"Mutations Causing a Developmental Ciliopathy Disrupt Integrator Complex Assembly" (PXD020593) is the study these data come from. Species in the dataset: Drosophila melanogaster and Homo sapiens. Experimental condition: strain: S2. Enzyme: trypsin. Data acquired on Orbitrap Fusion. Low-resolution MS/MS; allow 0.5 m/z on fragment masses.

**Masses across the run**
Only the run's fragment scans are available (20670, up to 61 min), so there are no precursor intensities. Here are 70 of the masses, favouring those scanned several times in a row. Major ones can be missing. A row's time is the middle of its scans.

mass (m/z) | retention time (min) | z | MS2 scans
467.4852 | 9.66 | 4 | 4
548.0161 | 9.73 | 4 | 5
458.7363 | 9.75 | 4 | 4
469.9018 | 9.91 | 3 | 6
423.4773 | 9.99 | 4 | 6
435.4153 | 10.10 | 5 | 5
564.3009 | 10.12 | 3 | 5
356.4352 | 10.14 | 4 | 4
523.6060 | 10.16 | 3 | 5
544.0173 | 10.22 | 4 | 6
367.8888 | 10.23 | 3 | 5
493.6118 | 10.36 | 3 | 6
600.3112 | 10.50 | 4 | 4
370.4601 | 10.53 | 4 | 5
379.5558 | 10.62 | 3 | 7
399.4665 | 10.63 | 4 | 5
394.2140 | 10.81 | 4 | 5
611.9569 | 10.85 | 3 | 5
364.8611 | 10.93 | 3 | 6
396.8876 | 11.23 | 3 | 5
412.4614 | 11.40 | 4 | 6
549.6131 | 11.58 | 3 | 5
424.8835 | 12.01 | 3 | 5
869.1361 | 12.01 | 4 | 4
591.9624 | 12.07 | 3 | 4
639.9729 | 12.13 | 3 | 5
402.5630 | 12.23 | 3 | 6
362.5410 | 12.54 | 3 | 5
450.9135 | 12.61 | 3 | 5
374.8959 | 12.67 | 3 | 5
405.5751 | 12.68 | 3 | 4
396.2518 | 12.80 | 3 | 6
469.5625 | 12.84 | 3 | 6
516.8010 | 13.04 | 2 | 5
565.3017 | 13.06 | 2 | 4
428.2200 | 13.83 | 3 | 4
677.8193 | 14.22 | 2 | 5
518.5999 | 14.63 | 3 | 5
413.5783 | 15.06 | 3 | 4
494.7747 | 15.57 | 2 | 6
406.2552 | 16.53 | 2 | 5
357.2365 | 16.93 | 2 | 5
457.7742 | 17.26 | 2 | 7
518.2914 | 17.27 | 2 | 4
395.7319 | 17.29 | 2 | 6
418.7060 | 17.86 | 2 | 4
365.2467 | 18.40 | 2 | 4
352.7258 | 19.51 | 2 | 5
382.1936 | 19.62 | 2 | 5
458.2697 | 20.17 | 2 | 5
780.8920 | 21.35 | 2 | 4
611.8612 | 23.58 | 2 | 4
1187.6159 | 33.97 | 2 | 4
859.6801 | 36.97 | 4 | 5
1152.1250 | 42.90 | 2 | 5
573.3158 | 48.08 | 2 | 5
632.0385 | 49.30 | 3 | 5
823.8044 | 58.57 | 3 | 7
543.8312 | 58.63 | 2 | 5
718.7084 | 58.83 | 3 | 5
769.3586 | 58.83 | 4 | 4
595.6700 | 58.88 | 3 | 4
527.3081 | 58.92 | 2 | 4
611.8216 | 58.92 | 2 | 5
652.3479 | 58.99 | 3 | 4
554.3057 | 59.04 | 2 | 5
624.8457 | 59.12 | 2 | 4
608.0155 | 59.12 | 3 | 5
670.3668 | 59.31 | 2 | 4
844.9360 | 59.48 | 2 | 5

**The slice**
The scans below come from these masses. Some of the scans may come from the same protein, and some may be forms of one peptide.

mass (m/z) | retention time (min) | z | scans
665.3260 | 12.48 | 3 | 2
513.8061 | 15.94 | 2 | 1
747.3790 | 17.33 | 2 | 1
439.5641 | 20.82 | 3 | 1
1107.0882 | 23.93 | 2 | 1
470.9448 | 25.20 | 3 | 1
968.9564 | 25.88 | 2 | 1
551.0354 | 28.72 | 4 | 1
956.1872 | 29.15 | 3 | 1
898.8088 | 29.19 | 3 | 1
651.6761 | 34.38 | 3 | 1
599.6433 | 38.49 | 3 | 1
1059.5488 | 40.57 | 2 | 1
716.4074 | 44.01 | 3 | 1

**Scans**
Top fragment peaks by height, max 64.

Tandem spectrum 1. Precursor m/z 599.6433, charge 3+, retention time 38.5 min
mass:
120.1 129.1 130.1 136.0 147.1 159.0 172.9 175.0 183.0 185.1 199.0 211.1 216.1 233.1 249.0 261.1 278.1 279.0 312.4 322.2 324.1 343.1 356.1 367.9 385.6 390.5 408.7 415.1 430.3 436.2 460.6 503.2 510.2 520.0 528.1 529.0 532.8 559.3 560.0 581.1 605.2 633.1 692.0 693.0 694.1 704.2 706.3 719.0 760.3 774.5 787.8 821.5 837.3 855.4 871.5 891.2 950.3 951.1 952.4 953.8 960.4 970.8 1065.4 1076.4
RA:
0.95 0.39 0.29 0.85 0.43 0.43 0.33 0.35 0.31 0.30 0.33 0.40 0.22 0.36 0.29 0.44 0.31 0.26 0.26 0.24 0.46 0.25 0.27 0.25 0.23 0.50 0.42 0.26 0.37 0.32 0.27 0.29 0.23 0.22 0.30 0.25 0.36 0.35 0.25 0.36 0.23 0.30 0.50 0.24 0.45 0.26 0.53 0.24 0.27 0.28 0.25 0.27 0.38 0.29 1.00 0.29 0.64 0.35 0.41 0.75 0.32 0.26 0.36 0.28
Proposed peptide: IFENEVLDMFELGIK (firm)
Protein: Ribosome production factor 2 homolog (Non3, Q9VEB3)
Peaks accounted for: 120.1 is immonium F | 706.3 is y6 | 261.1 is b2 | 159.0 is y3++ | 147.1 is y1 | 952.4 is y8 | 837.3 is y7 | 430.3 is y4 | 1065.4 is y9 | 233.1 is a2 | 559.3 is y5 | 960.4 is b8

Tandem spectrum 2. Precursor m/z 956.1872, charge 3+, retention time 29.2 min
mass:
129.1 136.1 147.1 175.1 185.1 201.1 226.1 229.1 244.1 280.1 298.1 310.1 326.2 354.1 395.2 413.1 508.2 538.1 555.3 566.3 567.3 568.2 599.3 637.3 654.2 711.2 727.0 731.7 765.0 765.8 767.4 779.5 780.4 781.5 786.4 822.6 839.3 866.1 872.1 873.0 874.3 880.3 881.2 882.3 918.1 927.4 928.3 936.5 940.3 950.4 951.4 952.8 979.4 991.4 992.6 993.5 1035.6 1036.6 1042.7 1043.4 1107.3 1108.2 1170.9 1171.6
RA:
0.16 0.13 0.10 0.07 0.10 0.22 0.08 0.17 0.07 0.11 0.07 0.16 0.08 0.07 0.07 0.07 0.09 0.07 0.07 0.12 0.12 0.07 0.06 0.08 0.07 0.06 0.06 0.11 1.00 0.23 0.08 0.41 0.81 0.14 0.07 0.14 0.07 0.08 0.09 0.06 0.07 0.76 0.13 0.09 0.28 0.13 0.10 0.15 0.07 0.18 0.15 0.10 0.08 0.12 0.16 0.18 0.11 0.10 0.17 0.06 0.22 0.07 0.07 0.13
Proposed peptide: DLPSIKEVIEVDPSAGPKPLTIQEYK (firm)
Protein: ORF1 (sORF, Q8I7Q4)
Peaks accounted for: 765.0 is y14++ | 880.3 is y24+++ | 918.1 is y25+++ | 201.1 is a2 | 1107.3 is y20++ | 950.4 is precursor-H2O+++ | 993.5 is y18++ | 1042.7 is y19++ | 229.1 is b2 | 310.1 is y2 | 129.1 is y1-H2O | 936.5 is y17++ | 822.6 is y15++ | 136.1 is immonium Y | 927.4 is y17-H2O++ | 991.4 is y8 | 147.1 is y1 | 872.1 is y16++ | 508.2 is b5-H2O | 326.2 is b3 | 298.1 is a3 | 654.2 is b6 | 413.1 is b4 | 395.2 is b4-H2O

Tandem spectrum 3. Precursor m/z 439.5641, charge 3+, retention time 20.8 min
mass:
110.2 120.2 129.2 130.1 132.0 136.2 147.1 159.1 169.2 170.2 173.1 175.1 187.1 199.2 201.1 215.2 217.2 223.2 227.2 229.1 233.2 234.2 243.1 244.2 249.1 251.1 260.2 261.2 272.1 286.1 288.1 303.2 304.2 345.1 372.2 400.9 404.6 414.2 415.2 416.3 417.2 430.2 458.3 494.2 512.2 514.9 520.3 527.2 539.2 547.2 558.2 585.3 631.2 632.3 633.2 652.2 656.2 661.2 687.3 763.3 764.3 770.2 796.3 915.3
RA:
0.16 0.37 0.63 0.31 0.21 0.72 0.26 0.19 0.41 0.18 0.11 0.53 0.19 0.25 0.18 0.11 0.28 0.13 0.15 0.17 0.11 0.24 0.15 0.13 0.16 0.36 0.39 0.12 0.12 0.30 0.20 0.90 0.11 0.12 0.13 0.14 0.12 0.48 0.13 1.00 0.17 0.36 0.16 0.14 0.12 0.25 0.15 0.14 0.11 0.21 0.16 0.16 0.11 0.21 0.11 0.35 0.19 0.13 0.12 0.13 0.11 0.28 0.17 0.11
Proposed peptide: YIHLENMLQR (good); else DREGQC[+57.0215]LGLIR (speculative)
More than one peptide fits the precursor and some of the fragments.
Fragments explained for the leading candidate: 416.3 is y3 | 303.2 is y2 | 136.2 is immonium Y | 175.1 is y1 | 414.2 is b3 | 286.1 is y2-NH3 | 547.2 is y4 | 656.2 is b5 | 417.2 is y3 isotope | 249.1 is a2 | 110.2 is immonium H | 415.2 is b3 isotope

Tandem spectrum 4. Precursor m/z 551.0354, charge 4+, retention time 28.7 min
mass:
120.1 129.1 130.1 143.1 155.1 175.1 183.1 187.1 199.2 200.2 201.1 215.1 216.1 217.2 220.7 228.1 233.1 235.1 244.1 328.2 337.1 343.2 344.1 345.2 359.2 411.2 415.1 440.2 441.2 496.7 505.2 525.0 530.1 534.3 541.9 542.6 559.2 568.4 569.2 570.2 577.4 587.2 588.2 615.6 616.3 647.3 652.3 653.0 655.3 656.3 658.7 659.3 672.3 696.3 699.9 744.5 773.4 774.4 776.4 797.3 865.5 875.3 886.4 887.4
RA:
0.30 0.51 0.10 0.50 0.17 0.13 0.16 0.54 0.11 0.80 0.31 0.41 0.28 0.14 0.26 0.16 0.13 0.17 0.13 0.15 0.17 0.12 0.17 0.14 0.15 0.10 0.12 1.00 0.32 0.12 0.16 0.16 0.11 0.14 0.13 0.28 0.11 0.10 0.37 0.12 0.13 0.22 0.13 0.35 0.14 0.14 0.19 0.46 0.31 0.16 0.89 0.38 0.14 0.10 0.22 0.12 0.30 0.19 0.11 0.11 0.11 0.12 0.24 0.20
Proposed peptide: NIEDELSRFEAEISKPPAR (firm)
Protein: RNA-binding protein 42 (Dmel\CG2931, Q9VND7)
Peaks accounted for: 440.2 is y4 | 658.7 is y17+++ | 200.2 is a2 | 653.0 is b11++ | 615.6 is y16+++ | 441.2 is y4 isotope | 655.3 is y6 | 120.1 is immonium F | 220.7 is y4++ | 228.1 is b2 or y2-H2O | 656.3 is y6 isotope | 175.1 is y1 | 744.5 is y13++ | 343.2 is y3 | 865.5 is y15++ | 568.4 is y5

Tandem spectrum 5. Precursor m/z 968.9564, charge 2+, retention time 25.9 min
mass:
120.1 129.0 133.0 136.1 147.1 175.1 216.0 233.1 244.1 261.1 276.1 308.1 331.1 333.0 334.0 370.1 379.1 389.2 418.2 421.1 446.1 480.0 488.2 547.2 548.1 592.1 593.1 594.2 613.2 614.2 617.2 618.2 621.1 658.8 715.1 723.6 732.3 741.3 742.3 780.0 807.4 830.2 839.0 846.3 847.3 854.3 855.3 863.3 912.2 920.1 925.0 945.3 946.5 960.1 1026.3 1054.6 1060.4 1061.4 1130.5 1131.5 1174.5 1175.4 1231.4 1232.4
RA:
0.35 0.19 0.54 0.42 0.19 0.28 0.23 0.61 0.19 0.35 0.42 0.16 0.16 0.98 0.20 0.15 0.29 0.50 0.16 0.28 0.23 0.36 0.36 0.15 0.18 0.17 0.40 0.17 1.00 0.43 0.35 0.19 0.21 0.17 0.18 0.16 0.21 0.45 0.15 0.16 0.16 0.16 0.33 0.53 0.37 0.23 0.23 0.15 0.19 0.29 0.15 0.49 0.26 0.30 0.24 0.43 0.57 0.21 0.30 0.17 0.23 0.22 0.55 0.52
Proposed peptide: IFC[+57.0215]GDLGNDVNDEVLTR (firm)
Protein: RNA-binding protein 42 (Dmel\CG2931, Q9VND7)
Peaks accounted for: 233.1 is a2 | 1060.4 is y9 | 1231.4 is y11 | 846.3 is y7 | 1232.4 is y11 isotope | 389.2 is y3 | 945.3 is y8 | 276.1 is y2 | 593.1 is b5 | 847.3 is y7 isotope | 488.2 is y4 | 120.1 is immonium F | 617.2 is y5 | 261.1 is b2 | 839.0 is y15++ | 960.1 is precursor-H2O++ | 421.1 is b3 | 175.1 is y1 | 946.5 is y8 isotope | 1174.5 is y10 | 732.3 is y6 | 1061.4 is y9 isotope | 594.2 is b5 isotope

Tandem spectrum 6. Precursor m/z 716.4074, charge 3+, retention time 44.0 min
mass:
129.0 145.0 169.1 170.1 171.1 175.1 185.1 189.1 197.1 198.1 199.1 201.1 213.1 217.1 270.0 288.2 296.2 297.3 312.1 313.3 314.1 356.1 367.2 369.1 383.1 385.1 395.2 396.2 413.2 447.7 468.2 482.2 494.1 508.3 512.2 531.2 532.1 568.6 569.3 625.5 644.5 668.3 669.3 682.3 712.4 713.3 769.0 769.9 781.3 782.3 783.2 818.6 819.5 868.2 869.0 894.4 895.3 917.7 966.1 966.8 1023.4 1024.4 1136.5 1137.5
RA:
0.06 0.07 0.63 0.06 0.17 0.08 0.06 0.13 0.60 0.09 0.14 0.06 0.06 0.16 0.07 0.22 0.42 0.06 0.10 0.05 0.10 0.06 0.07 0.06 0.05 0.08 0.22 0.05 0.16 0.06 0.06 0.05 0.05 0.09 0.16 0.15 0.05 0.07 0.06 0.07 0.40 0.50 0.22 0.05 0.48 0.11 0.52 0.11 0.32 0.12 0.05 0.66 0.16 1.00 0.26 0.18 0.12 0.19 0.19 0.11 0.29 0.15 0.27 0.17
Proposed peptide: TDPVVVLSSILEIIHNELR (firm)
Protein: Transcription initiation factor TFIID subunit 1 (Taf1, P51123)
Peaks accounted for: 868.2 is y15++ | 818.6 is y14++ | 769.0 is y13++ | 668.3 is y5 | 712.4 is y12++ | 296.2 is b3-H2O | 644.5 is y17+++ | 781.3 is y6 | 1023.4 is y8 | 1136.5 is y9 | 395.2 is b4-H2O | 288.2 is y2 | 669.3 is y5 isotope | 917.7 is y16++ | 966.1 is y17++ | 894.4 is y7 | 1137.5 is y9 isotope | 512.2 is b5 | 217.1 is b2 | 413.2 is b4 | 531.2 is y4 | 1024.4 is y8 isotope | 189.1 is a2 | 895.3 is y7 isotope | 782.3 is y6 isotope | 314.1 is b3 | 385.1 is a4 | 175.1 is y1 | 625.5 is y10++ | 568.6 is y9++ | 447.7 is y7++ | 396.2 is b4-H2O isotope | 532.1 is y4 isotope | 494.1 is b5-H2O

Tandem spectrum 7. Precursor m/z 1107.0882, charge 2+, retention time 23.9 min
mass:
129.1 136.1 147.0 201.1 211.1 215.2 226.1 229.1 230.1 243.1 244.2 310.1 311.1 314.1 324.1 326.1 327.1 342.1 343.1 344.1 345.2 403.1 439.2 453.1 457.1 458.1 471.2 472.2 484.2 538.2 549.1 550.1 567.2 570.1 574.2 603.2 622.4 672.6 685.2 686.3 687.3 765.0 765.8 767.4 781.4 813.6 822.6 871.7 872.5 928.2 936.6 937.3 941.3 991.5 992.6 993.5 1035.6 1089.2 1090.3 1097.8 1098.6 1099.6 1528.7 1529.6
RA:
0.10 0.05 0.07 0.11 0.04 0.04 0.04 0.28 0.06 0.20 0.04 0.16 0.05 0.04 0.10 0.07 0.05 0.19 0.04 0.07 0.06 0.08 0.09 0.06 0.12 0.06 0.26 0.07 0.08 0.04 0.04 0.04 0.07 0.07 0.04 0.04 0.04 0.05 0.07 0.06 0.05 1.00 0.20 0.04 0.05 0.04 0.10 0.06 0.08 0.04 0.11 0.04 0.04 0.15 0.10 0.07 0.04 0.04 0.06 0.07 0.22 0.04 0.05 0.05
Relative to scan 2, this peptide measures about 653.38 Da lighter. The peaks in common include that scan's y1, y2, y8, y14++, y15++ and y17++.
Proposed peptide: EVIEVDPSAGPKPLTIQEYK (firm)
Protein: ORF1 (sORF, Q8I7Q4)
Peaks accounted for: 765.0 is y14++ | 229.1 is b2 | 471.2 is b4 | 342.1 is b3 | 310.1 is y2 | 991.5 is y8 | 936.6 is y17++ | 201.1 is a2 | 129.1 is y1-H2O | 992.6 is y8 isotope | 822.6 is y15++ | 324.1 is b3-H2O | 439.2 is y3 | 685.2 is b6 | 567.2 is y4 | 472.2 is b4 isotope | 147.0 is y1 | 453.1 is b4-H2O | 136.1 is immonium Y | 781.4 is y6 | 1528.7 is y14 | 1529.6 is y14 isotope | 211.1 is b2-H2O | 550.1 is y4-NH3 | 549.1 is y4-H2O | 314.1 is a3

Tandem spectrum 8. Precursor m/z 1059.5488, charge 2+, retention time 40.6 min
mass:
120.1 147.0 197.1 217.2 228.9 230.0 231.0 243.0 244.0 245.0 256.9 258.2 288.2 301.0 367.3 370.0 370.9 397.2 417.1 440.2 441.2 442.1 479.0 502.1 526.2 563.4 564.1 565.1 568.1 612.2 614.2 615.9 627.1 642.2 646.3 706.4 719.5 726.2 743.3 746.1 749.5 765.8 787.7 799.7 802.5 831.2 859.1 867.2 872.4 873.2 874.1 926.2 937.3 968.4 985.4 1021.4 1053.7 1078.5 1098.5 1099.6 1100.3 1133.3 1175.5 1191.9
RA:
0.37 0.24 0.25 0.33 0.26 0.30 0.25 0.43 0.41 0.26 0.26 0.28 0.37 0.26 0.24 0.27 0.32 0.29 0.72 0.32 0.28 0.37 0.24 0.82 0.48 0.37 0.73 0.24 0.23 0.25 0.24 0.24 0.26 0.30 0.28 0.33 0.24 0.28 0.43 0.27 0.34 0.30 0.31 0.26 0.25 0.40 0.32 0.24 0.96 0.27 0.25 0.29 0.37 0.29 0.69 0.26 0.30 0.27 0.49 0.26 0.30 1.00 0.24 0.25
Proposed peptide: [+42.0106]-MENFSLQQLIELQNIQK (firm)
Protein: MIP29757p1 (CG42550-RA, F2FB51)
Peaks accounted for: 1133.3 is b9 | 872.4 is y7 | 502.1 is y4 | 564.1 is b4 | 417.1 is b3 | 985.4 is y8 | 1098.5 is y9 | 743.3 is y6 | 120.1 is immonium F | 968.4 is y8-NH3 | 370.0 is y3-H2O | 746.1 is b6-H2O | 873.2 is y7 isotope | 1099.6 is y9 isotope | 612.2 is y5-H2O | 147.0 is y1 | 565.1 is b4 isotope | 614.2 is y10++

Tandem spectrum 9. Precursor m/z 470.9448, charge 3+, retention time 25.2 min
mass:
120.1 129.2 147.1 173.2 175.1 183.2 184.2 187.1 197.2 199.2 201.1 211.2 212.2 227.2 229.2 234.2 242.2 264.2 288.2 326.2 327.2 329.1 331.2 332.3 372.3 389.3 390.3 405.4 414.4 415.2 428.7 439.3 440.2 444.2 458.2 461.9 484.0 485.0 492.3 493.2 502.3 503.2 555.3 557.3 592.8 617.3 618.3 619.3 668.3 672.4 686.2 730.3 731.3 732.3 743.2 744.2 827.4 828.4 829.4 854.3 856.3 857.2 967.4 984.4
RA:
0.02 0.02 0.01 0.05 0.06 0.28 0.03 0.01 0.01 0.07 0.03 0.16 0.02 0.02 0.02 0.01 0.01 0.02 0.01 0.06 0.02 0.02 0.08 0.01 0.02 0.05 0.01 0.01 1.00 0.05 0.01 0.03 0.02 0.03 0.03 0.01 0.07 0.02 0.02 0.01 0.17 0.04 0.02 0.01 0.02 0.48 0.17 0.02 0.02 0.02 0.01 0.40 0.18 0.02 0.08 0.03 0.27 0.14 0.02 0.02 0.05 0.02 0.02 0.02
Proposed peptide: KLDTPLADILPSK (good)
Protein: Transcription initiation factor TFIID subunit 1 (Taf1, P51123)
Peaks accounted for: 743.2 is y7 | 331.2 is y3 | 856.3 is y8 | 458.2 is b4 | 744.2 is y7 isotope | 444.2 is y4 | 672.4 is y6 | 668.3 is b6 | 857.2 is y8 isotope

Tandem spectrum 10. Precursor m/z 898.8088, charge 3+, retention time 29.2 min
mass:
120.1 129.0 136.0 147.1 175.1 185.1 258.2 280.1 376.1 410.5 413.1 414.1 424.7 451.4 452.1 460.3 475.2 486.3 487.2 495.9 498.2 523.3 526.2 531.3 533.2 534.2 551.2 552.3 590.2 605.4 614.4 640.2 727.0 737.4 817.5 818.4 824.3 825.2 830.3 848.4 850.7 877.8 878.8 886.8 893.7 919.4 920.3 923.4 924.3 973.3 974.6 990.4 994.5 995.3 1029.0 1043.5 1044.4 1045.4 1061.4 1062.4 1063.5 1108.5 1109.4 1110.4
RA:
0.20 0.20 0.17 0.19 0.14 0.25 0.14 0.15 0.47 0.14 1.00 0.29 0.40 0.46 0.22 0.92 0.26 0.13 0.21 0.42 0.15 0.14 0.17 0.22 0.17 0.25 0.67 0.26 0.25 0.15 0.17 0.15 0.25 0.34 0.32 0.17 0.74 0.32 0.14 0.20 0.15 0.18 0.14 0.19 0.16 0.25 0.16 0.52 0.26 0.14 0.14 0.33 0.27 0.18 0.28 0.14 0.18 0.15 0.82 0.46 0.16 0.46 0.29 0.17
Proposed peptide: QSVHVPTVAAAPSIDINAVSFDVTQK (firm)
Protein: RNA-binding protein 42 (Dmel\CG2931, Q9VND7)
Peaks accounted for: 413.1 is y7++ | 460.3 is b9++ | 1061.4 is b11 | 824.3 is y7 | 551.2 is b5 | 923.4 is y8 | 376.1 is y3 | 1108.5 is y10 | 1062.4 is b11 isotope | 495.9 is b10++ | 424.7 is b8++ | 737.4 is y6 or b15++ | 990.4 is b10 | 825.2 is y7 isotope | 817.5 is y15++ | 1109.4 is y10 isotope | 994.5 is y9 | 924.3 is y8 isotope | 552.3 is b5 isotope | 475.2 is y4 | 919.4 is b9 | 534.2 is b5-NH3 | 590.2 is y5 | 531.3 is b11++ | 129.0 is y1-H2O | 120.1 is immonium F | 848.4 is b8 | 147.1 is y1 | 995.3 is y9 isotope | 533.2 is b5-H2O | 614.4 is b13-H2O++ | 920.3 is b9 isotope | 1043.5 is b11-H2O

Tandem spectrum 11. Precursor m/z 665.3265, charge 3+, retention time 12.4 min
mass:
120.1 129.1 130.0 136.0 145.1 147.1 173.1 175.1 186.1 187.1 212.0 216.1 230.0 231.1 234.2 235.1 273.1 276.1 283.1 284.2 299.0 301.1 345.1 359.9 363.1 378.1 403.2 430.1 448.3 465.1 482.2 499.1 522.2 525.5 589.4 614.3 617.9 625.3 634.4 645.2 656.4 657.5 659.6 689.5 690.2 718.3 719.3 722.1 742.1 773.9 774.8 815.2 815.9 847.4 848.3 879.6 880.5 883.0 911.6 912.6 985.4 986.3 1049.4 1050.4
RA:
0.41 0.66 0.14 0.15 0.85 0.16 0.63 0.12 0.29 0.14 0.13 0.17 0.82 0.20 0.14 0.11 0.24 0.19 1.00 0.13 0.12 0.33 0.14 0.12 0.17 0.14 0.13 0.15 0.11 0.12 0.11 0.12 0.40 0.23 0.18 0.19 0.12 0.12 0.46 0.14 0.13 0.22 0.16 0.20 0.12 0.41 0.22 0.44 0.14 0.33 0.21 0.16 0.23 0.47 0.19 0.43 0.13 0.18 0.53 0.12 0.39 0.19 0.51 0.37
Proposed peptide: TAGAFSQPGKPSM[+15.9949]PVGSGSSK (firm)
Protein: Transcription initiation factor TFIID subunit 1 (Taf1, P51123)
Peaks accounted for: 145.1 is a2 | 230.0 is b3 | 129.1 is y1-H2O | 173.1 is b2 | 911.6 is y19++ | 1049.4 is y11 | 847.4 is y17++ | 120.1 is immonium F | 718.3 is y8 | 522.2 is y6 | 1050.4 is y11 isotope | 301.1 is b4 | 773.9 is y16++ | 273.1 is a4 | 525.5 is y11++ | 719.3 is y8 isotope | 589.4 is y12++ | 883.0 is y18++ | 216.1 is y2-H2O | 147.1 is y1 | 430.1 is b5-H2O | 645.2 is b7-H2O | 378.1 is y4 | 212.0 is b3-H2O | 465.1 is y5 | 617.9 is y13++

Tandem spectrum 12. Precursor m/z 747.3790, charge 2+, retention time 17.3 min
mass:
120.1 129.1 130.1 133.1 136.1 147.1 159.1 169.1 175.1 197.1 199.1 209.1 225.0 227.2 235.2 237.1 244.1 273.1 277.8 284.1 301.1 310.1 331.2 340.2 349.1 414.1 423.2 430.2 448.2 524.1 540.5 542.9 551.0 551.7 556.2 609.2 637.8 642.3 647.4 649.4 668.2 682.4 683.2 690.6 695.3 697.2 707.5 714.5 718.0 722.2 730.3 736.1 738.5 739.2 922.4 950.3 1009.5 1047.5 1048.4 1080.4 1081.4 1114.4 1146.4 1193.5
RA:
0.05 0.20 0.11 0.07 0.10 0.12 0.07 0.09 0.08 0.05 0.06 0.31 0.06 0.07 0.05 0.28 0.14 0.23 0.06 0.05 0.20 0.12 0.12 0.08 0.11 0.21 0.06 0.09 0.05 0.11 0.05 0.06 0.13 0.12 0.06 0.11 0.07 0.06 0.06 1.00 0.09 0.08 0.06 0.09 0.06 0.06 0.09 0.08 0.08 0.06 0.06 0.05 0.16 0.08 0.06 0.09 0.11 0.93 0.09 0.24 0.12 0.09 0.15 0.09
Proposed peptide: NWLASEALHNNPK (firm)
Protein: Transcription initiation factor IIE subunit beta (TfIIEbeta, O96881)
Peaks accounted for: 1080.4 is y10 | 273.1 is a2 | 414.1 is b3 | 301.1 is b2 | 129.1 is y1-H2O | 738.5 is precursor-H2O++ | 244.1 is y2 | 1081.4 is y10 isotope | 147.1 is y1 | 1009.5 is y9 | 609.2 is y5 | 1193.5 is y11 | 690.6 is y12++ | 340.2 is y3-H2O | 159.1 is immonium W | 227.2 is y2-NH3 | 922.4 is y8 | 722.2 is y6 | 284.1 is b2-NH3

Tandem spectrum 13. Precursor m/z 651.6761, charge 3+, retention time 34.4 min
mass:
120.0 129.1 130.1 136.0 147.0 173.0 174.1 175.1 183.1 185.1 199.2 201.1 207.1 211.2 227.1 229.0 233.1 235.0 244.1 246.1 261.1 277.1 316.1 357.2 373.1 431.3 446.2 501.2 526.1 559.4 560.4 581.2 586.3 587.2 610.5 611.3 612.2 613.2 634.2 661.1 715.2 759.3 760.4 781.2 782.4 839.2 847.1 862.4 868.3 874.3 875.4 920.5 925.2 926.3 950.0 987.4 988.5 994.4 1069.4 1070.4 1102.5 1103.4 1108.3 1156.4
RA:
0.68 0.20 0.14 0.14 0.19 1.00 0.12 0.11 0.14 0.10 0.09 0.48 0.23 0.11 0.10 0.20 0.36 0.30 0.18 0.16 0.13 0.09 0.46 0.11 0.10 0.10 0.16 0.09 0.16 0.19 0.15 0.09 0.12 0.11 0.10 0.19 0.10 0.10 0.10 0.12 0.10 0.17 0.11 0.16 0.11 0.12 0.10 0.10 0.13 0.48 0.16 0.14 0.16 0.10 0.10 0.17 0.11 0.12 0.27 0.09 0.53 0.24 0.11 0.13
Relative to scan 1, this peptide measures about 156.10 Da heavier. Shared peaks include that scan's b2. Moved by the same mass: scan 1's y4 to 586.3 (y5 here), y6 to 862.4 (y7 here).
Proposed peptide: IFENEVLDMFELGIKR (firm)
Protein: Ribosome production factor 2 homolog (Non3, Q9VEB3)
Peaks accounted for: 120.0 is immonium F | 233.1 is a2 | 920.5 is y15++ | 261.1 is b2 | 661.1 is y11++ | 586.3 is y5 | 862.4 is y7 | 847.1 is y14++

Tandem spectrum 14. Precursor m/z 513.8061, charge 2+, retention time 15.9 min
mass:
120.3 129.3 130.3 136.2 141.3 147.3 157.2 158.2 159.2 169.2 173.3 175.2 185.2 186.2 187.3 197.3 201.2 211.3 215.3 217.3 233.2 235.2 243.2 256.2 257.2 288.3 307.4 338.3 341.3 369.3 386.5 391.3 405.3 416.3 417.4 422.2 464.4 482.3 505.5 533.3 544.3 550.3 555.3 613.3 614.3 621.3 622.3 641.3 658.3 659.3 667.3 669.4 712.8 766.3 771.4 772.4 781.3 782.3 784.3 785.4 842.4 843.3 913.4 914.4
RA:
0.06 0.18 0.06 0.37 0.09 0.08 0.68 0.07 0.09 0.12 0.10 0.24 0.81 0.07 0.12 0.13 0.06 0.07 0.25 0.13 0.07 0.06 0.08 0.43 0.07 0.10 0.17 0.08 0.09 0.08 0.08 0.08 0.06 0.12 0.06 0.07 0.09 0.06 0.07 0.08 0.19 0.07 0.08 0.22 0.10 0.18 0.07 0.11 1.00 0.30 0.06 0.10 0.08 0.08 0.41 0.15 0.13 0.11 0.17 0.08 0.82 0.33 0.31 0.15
Proposed peptide: LAAINQQLR (firm)
Protein: ORF1 (sORF, Q8I7Q4)
Peaks accounted for: 658.3 is y5 | 842.4 is y7 | 185.2 is b2 | 157.2 is a2 or y1-H2O | 256.2 is b3 | 771.4 is y6 | 843.3 is y7 isotope | 913.4 is y8 | 659.3 is y5 isotope | 175.2 is y1 | 544.3 is y4 | 772.4 is y6 isotope | 914.4 is y8 isotope | 416.3 is y3 | 641.3 is y5-NH3 | 288.3 is y2 | 369.3 is b4 | 386.5 is y6++

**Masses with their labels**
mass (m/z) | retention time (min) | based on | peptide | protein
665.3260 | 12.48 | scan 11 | TAGAFSQPGKPSM[+15.9949]PVGSGSSK | Taf1
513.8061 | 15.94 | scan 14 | LAAINQQLR | sORF
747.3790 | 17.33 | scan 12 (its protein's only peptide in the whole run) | NWLASEALHNNPK | TfIIEbeta (rests on one peptide)
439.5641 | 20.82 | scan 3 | YIHLENMLQR | -
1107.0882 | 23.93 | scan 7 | EVIEVDPSAGPKPLTIQEYK | sORF
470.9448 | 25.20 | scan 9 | KLDTPLADILPSK | Taf1
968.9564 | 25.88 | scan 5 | IFC[+57.0215]GDLGNDVNDEVLTR | RNA-binding protein 42 (Q9VND7)
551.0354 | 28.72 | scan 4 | NIEDELSRFEAEISKPPAR | RNA-binding protein 42 (Q9VND7)
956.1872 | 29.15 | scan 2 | DLPSIKEVIEVDPSAGPKPLTIQEYK | sORF
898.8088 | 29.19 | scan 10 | QSVHVPTVAAAPSIDINAVSFDVTQK | RNA-binding protein 42 (Q9VND7)
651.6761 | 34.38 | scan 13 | IFENEVLDMFELGIKR | Non3
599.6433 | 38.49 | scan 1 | IFENEVLDMFELGIK | Non3
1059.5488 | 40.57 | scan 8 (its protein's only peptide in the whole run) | [+42.0106]-MENFSLQQLIELQNIQK | MIP29757p1 (F2FB51) (rests on one peptide)
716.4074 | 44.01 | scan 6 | TDPVVVLSSILEIIHNELR | Taf1

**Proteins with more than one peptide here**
- Scans 1 and 13: 2 peptides of Ribosome production factor 2 homolog (Non3, Q9VEB3). These scans cover residues 107-122 of its 320 residues.
- Scans 2, 7 and 14: 3 peptides of ORF1 (sORF, Q8I7Q4). These scans cover residues 17-42 and 90-98 of its 101 residues.
- Scans 4, 5 and 10: 3 peptides of RNA-binding protein 42 (Dmel\CG2931, Q9VND7). These scans cover residues 7-25, 108-133 and 200-216 of its 302 residues.
- Scans 6, 9 and 11: 3 peptides of Transcription initiation factor TFIID subunit 1 (Taf1, P51123). These scans cover residues 213-225, 455-475 and 1469-1487 of its 2129 residues.